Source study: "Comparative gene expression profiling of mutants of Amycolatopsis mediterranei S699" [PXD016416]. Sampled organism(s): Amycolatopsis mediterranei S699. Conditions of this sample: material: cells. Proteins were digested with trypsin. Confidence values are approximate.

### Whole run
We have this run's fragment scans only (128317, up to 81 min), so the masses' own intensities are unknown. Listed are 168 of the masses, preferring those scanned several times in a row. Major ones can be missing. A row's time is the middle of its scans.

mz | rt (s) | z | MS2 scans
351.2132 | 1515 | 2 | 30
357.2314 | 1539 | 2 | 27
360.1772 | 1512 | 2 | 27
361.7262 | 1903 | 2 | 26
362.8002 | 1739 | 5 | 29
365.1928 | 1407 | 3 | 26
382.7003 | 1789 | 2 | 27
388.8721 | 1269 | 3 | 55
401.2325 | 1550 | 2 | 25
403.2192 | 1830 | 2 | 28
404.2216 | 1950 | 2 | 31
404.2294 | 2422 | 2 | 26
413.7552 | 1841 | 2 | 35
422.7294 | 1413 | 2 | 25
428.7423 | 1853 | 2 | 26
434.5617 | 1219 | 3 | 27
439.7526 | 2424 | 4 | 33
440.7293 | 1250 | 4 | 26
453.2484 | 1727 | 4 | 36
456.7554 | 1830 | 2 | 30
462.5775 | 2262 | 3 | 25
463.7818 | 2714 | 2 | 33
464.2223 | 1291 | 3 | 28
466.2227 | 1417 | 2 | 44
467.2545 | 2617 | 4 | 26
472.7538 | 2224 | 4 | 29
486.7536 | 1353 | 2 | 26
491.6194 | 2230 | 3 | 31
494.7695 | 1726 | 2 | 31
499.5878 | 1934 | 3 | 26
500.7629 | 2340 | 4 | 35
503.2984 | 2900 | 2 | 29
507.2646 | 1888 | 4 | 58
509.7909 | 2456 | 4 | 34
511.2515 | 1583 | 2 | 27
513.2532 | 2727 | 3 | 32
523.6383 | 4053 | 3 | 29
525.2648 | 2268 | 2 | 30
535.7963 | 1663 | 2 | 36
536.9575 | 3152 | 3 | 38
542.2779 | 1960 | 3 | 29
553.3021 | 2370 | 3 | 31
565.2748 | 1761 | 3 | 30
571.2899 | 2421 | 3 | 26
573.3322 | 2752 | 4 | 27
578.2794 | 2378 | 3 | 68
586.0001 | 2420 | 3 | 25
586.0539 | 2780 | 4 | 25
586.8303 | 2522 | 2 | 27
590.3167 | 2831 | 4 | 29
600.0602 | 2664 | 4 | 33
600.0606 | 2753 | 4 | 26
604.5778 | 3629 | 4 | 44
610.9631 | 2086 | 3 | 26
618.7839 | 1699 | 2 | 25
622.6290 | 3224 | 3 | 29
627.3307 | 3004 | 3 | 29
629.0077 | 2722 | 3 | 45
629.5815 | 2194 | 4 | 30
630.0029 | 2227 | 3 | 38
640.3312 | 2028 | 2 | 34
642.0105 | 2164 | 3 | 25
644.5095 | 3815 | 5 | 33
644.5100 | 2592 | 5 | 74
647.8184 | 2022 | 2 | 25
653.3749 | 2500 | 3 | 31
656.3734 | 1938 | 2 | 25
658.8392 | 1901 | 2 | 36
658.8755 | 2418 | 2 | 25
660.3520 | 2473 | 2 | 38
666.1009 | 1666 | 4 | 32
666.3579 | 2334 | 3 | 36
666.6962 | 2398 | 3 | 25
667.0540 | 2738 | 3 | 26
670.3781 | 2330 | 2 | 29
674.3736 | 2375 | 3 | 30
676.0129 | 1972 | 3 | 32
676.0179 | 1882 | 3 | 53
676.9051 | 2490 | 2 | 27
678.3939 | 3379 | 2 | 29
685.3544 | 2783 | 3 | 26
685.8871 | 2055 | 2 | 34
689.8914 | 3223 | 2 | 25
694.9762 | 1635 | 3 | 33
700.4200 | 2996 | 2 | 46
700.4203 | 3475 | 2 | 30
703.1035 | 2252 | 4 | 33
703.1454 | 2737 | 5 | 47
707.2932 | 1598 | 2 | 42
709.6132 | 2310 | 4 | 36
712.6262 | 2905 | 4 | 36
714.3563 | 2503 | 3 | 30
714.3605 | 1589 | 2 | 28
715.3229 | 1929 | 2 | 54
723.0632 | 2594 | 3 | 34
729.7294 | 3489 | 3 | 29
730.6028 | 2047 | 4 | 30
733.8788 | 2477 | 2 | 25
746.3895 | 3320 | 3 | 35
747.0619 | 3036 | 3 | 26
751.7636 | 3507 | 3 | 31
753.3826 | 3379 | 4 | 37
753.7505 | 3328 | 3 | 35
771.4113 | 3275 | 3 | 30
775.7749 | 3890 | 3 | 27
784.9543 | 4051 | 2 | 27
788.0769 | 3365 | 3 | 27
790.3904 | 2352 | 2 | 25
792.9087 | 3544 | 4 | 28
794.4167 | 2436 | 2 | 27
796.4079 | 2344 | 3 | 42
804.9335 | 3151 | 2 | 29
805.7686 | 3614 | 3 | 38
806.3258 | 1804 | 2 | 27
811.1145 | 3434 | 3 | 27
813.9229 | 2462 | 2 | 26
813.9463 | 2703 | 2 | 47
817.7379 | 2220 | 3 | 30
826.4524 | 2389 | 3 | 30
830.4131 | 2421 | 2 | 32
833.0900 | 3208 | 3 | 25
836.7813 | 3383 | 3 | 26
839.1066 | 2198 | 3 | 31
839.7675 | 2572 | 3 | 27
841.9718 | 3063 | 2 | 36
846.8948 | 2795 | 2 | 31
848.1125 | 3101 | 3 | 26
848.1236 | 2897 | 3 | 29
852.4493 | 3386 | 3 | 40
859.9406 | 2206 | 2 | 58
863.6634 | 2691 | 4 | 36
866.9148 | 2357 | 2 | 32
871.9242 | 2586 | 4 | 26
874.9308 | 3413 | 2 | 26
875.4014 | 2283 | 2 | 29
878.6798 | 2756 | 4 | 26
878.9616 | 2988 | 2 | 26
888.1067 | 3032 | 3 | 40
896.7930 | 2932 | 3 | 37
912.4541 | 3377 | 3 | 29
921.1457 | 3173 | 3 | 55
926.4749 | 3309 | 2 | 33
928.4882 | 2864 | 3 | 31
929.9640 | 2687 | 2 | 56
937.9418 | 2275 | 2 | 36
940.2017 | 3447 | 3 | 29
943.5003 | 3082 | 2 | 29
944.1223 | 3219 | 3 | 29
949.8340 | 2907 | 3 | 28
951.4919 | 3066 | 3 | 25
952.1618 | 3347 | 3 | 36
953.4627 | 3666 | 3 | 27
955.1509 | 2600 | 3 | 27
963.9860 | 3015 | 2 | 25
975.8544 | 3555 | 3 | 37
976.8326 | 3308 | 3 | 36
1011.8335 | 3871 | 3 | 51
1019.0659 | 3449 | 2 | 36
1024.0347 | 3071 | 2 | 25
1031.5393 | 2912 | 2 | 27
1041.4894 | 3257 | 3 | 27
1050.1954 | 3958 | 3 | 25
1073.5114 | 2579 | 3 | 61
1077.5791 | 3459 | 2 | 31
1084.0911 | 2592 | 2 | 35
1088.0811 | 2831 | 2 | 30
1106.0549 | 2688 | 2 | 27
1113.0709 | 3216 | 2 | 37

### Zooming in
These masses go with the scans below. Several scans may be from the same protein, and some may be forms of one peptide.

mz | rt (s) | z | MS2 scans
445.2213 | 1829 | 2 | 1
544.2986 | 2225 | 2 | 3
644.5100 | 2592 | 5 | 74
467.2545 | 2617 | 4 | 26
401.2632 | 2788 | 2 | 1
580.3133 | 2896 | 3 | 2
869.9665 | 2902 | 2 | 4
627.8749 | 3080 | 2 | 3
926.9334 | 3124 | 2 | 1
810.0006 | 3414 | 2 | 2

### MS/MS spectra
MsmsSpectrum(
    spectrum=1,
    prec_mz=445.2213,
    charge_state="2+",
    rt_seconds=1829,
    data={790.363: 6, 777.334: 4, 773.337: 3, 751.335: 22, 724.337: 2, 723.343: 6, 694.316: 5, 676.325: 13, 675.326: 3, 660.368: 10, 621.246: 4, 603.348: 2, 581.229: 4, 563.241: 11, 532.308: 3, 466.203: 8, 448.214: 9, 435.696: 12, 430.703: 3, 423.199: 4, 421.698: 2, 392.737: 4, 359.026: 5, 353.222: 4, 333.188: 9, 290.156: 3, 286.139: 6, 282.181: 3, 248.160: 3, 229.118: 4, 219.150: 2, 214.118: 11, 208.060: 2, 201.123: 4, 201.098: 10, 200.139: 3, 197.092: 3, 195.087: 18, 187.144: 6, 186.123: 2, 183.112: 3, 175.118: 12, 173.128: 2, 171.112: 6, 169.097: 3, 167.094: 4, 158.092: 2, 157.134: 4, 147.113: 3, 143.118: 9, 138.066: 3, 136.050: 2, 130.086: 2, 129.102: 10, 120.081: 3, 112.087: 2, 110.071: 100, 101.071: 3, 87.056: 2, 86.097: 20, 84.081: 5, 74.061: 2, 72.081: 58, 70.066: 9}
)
Annotation: 72.081 is Imm-V; 86.097 is Imm-L/I; 676.325 is y(6); 175.118 is y(1); 214.118 is b(2); 563.241 is y(5); 448.214 is y(4); 333.188 is y(3); 790.363 is y(7); 197.092 is b(2)-NH3; 773.337 is y(7)-NH3; 74.061 is Imm-T; 158.092 is y(1)-NH3; 186.123 is a(2); 112.087 is Imm-R-NH3; 87.056 is Imm-N
Match: VNLDDTGR [99%]

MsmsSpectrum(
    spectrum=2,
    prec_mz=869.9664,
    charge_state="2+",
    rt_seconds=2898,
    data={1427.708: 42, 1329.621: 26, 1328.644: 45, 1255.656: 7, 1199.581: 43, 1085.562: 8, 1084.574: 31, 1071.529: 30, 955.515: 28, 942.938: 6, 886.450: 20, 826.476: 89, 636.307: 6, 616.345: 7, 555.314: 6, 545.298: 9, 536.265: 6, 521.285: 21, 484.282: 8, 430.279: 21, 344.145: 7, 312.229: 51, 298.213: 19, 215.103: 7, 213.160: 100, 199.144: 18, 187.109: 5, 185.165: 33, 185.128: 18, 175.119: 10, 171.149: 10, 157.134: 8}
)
Annotation: 1071.529 is y(9); 521.285 is y(4); 886.450 is y(7); 298.213 is b(3); 185.128 is b(2); 175.119 is y(1); 157.134 is a(2); 484.282 is b(5); 1255.656 is y(11); 636.307 is y(5); 555.314 is b(6); 536.265 is y(9)^2+
Match: AILADALGQHLDAFQR [99%]

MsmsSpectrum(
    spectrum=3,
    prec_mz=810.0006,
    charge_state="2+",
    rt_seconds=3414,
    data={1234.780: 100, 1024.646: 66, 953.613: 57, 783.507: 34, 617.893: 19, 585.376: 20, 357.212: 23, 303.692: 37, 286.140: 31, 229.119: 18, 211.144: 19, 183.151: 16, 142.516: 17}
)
Annotation: 1234.780 is y(12); 1024.646 is y(10); 953.613 is y(9); 783.507 is y(7); 286.140 is b(3); 585.376 is y(5); 211.144 is PL internal; 617.893 is y(12)^2+; 229.119 is b(2); 183.151 is PL-CO internal
Match: LDGVPLAGLVVSPLLR [90%]

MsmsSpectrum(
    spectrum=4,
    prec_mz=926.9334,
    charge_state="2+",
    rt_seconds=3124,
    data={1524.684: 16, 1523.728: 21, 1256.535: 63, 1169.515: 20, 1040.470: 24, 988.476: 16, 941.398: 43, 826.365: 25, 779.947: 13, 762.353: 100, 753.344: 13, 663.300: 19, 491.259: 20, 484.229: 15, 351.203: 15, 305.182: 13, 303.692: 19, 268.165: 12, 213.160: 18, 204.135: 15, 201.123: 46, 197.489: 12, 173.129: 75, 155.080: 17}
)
Annotation: 762.353 is y(14)^2+; 173.129 is a(2); 1256.535 is y(11); 201.123 is b(2); 941.398 is y(8); 826.365 is y(7); 1040.470 is y(9); 1523.728 is y(14); 491.259 is y(4); 1169.515 is y(10); 663.300 is y(6); 155.080 is PG internal; 204.135 is y(2); 753.344 is y(14)-H2O^2+; 305.182 is y(3); 268.165 is PGL internal
Match: TVEPGLSEVDYGDWTGK [99%]

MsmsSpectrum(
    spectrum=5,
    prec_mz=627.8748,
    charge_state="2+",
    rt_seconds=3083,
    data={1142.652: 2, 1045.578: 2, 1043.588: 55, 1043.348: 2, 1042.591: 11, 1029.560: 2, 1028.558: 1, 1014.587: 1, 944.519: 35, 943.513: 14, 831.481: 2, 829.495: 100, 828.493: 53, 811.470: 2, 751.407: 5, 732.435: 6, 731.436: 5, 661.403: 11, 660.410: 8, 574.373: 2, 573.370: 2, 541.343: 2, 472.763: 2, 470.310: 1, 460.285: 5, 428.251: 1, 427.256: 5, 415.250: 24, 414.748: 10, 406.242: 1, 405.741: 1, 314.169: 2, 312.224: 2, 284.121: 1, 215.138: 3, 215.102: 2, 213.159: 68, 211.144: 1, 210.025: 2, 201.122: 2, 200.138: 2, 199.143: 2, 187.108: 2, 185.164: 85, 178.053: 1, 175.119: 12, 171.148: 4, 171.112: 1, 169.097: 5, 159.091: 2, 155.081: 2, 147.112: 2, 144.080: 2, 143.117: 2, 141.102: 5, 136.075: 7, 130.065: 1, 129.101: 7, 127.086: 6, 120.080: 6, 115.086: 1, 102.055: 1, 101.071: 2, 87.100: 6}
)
Annotation: 185.164 is a(2); 213.159 is b(2); 828.493 is y(8); 943.513 is y(9); 175.119 is y(1); 1042.591 is y(10); 414.748 is y(8)^2+; 660.410 is y(6); 460.285 is y(4); 169.097 is PA internal; 731.436 is y(7); 427.256 is b(4); 141.102 is PA-CO internal; 171.148 is VV-CO internal; 314.169 is VVD internal; 199.143 is VV internal; 201.122 is SI internal; 573.370 is y(5); 215.102 is VD internal; 811.470 is y(8)-NH3; 312.224 is b(3); 187.108 is SV internal; 406.242 is y(8)-NH3^2+; 284.121 is DPA internal; 405.741 is y(8)-H2O^2+
Match: IVVDPASISVVR [99%]

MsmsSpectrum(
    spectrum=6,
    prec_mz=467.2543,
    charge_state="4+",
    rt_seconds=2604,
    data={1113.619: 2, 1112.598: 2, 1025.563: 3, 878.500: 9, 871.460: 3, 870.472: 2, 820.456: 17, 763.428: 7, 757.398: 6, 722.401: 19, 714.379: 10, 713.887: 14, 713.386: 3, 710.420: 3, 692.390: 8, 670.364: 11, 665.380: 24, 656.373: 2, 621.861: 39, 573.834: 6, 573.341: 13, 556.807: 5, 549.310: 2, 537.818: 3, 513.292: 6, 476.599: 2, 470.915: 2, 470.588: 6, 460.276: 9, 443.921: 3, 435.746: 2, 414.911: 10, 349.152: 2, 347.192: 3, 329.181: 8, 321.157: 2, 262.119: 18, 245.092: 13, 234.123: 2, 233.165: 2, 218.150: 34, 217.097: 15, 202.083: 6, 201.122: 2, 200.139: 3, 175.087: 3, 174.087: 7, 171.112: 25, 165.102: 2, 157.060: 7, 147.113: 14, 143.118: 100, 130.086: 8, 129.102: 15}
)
Annotation: no ion series assigned
Match: unassigned

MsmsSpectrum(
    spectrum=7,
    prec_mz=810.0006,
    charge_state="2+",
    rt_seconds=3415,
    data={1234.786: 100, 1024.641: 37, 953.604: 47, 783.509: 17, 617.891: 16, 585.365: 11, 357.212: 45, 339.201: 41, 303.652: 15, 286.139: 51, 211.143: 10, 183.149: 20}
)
The same precursor as scan 3 and at about the same time. Shared peaks include scan 3's b(3), y(5), y(7), y(9), y(10), y(12) and y(12)^2+.
Annotation: 1234.786 is y(12); 286.139 is b(3); 953.604 is y(9); 339.201 is PLAG internal; 1024.641 is y(10); 183.149 is PL-CO internal; 783.509 is y(7); 617.891 is y(12)^2+; 585.365 is y(5); 211.143 is PL internal
Match: LDGVPLAGLVVSPLLR [90%]

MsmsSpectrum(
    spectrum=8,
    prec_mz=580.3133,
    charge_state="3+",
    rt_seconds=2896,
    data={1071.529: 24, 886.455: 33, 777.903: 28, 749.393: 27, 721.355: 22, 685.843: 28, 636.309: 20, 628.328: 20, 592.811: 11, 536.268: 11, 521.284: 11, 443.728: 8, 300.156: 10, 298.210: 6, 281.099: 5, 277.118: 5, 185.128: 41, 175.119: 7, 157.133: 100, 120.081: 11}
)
The same neutral mass as scan 2, in a different charge state and at about the same time. Shared peaks include scan 2's b(2), b(3), y(1), y(4), y(5), y(7), y(9) and y(9)^2+.
Annotation: 157.133 is a(2); 185.128 is b(2); 886.455 is y(7); 777.903 is y(14)^2+; 685.843 is y(12)^2+; 749.393 is y(6); 1071.529 is y(9); 721.355 is y(13)^2+; 636.309 is y(5); 628.328 is y(11)^2+; 536.268 is y(9)^2+; 521.284 is y(4); 592.811 is y(10)^2+; 120.081 is Imm-F; 300.156 is LAD internal; 443.728 is y(7)^2+; 175.119 is y(1); 298.210 is b(3)
Match: AILADALGQHLDAFQR [99%]

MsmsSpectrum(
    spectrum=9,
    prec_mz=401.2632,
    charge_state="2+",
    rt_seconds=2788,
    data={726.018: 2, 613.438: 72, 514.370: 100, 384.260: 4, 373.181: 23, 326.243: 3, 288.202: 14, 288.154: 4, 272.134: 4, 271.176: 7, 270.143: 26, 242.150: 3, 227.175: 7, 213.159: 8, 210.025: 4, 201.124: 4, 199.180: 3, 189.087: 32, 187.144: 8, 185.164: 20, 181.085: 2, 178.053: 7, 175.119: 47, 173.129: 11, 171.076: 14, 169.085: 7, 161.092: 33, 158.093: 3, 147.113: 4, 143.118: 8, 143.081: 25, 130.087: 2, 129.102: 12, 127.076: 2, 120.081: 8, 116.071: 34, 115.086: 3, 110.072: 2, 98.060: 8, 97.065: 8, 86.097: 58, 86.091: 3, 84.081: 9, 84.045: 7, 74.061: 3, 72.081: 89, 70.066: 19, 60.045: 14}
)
Annotation: 514.370 is y(4); 72.081 is Imm-V; 613.438 is y(5); 86.097 is Imm-L/I; 175.119 is y(1); 161.092 is a(2); 189.087 is b(2); 270.143 is b(3)-H2O; 185.164 is VI-CO internal; 288.202 is y(2); 60.045 is a(1); 171.076 is b(2)-H2O; 173.129 is TV-CO internal; 213.159 is VI internal; 227.175 is IL internal; 271.176 is y(2)-NH3; 384.260 is y(3)-NH3; 201.124 is TV internal; 288.154 is b(3); 199.180 is IL-CO internal; 158.093 is y(1)-NH3; 326.243 is VIL internal; 74.061 is Imm-T
Match: STVILLR [95%]

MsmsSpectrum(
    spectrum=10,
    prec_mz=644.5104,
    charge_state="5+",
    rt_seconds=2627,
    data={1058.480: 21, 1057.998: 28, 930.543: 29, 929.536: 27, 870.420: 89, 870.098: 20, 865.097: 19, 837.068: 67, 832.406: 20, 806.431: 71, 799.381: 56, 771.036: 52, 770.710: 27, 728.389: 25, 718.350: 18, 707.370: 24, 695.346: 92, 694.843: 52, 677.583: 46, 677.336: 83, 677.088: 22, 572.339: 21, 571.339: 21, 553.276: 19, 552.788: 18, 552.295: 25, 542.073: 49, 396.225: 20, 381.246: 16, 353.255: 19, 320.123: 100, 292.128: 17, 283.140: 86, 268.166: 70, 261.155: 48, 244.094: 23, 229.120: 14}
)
Annotation: no ion series assigned
Match: none found

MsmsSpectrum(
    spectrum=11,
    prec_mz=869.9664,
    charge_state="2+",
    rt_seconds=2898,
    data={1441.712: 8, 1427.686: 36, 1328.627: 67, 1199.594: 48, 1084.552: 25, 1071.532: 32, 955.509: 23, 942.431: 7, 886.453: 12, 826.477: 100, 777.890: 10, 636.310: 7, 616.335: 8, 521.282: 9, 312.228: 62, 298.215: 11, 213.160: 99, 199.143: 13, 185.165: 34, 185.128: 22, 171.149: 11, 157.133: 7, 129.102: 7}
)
Same precursor as scan 2 and at about the same time. Recurring here: scan 2's b(2), b(3), y(4), y(5), y(7) and y(9).
Annotation: 1071.532 is y(9); 185.128 is b(2); 886.453 is y(7); 298.215 is b(3); 521.282 is y(4); 1441.712 is y(13); 636.310 is y(5); 157.133 is a(2)
Match: AILADALGQHLDAFQR [90%]

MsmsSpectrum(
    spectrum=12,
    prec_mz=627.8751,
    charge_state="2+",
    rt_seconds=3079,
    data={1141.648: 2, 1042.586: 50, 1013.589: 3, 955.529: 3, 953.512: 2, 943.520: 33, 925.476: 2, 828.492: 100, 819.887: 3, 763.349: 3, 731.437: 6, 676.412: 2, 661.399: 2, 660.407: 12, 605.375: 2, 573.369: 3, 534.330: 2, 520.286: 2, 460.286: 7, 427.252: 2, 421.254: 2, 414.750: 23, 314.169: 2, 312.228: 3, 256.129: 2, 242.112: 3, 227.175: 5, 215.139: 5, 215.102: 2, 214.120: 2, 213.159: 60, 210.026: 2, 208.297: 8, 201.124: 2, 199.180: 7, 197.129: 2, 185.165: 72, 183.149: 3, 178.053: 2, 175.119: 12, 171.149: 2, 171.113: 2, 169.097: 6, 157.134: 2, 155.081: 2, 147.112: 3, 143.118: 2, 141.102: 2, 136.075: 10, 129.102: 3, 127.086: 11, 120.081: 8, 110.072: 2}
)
The same precursor as scan 5 and at about the same time. The peaks in common include scan 5's y(4), y(5), y(6), y(7), y(8), y(8)^2+, y(9) and y(10).
Annotation: 828.492 is y(8); 185.165 is a(2); 213.159 is b(2); 1042.586 is y(10); 943.520 is y(9); 414.750 is y(8)^2+; 175.119 is y(1); 660.407 is y(6); 460.286 is y(4); 731.437 is y(7); 169.097 is PA internal; 573.369 is y(5); 312.228 is b(3); 1141.648 is y(11); 314.169 is VVD internal; 427.252 is b(4); 215.102 is VD internal; 256.129 is PAS internal; 201.124 is SI internal; 141.102 is PA-CO internal
Match: IVVDPASISVVR [99%]

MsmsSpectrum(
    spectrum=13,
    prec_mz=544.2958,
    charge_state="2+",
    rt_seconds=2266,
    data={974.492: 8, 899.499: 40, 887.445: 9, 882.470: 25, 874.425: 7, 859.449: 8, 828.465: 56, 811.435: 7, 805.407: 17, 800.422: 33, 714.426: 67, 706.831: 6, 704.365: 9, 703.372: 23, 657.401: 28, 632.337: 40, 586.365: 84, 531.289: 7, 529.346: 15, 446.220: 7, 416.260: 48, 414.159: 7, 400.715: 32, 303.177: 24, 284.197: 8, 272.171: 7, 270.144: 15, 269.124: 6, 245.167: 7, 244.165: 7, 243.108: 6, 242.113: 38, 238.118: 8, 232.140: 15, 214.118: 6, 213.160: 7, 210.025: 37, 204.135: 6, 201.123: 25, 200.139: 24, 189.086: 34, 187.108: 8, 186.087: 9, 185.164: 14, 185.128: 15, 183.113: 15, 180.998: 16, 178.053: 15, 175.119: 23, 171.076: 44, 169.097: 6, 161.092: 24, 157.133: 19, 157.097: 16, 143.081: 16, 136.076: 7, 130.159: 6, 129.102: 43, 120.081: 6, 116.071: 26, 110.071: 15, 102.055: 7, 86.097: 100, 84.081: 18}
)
Annotation: 86.097 is Imm-L/I; 586.365 is y(6); 714.426 is y(8); 828.465 is y(9); 416.260 is y(4); 171.076 is b(2)-H2O; 899.499 is y(10); 242.113 is b(3)-H2O; 189.086 is b(2); 657.401 is y(7); 882.470 is y(10)-NH3; 161.092 is a(2); 303.177 is y(3); 175.119 is y(1); 157.133 is LA-CO internal; 185.128 is LA internal; 529.346 is y(5); 232.140 is y(2); 186.087 is AN internal; 284.197 is GIL internal; 811.435 is y(9)-NH3; 414.159 is b(5)-NH3; 243.108 is ANG internal
Match: STANGAGILAGR [99%]

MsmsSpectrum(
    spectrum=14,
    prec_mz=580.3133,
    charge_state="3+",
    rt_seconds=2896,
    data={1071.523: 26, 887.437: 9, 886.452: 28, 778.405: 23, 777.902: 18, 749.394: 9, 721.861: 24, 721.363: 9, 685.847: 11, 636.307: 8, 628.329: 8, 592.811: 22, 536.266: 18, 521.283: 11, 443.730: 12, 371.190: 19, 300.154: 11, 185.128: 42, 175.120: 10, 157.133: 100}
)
The same precursor as scan 8 and at about the same time. Shared peaks include that scan's y(7)^2+, y(9), y(9)^2+, y(10)^2+, y(11)^2+, y(12)^2+, y(13)^2+ and y(14)^2+.
Annotation: 157.133 is a(2); 185.128 is b(2); 886.452 is y(7); 1071.523 is y(9); 778.405 is y(14)^2+ iso1; 592.811 is y(10)^2+; 371.190 is LADA internal; 536.266 is y(9)^2+; 777.902 is y(14)^2+; 443.730 is y(7)^2+; 521.283 is y(4); 300.154 is LAD internal; 685.847 is y(12)^2+; 175.120 is y(1); 721.363 is y(13)^2+; 749.394 is y(6); 628.329 is y(11)^2+; 636.307 is y(5)
Match: AILADALGQHLDAFQR [99%]

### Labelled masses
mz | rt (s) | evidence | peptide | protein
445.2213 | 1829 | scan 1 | VNLDDTGR | Phosphoglycerate mutase (A0A9R0NYZ6)
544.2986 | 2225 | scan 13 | STANGAGILAGR | Phosphoglycerate mutase (A0A9R0NYZ6)
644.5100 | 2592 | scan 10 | unknown | -
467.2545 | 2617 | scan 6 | unknown | -
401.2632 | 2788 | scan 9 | STVILLR | Phosphoglycerate mutase (A0A9R0NYZ6)
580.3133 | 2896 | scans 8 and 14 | AILADALGQHLDAFQR | Phosphoglycerate mutase (A0A9R0NYZ6)
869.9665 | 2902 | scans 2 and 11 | AILADALGQHLDAFQR | Phosphoglycerate mutase (A0A9R0NYZ6)
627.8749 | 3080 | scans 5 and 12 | IVVDPASISVVR | Phosphoglycerate mutase (A0A9R0NYZ6)
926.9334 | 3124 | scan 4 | TVEPGLSEVDYGDWTGK | Phosphoglycerate mutase (A0A9R0NYZ6)
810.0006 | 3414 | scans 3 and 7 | LDGVPLAGLVVSPLLR | Phosphoglycerate mutase (A0A9R0NYZ6)

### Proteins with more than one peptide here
- Scans 1, 2, 3, 4, 5, 7, 8, 9, 11, 12, 13 and 14: 7 peptides of Phosphoglycerate mutase (RAM_23610, A0A9R0NYZ6). These scans cover residues 2-8, 12-23, 27-34, 44-59, 76-92 and 160-187 of its 235 residues.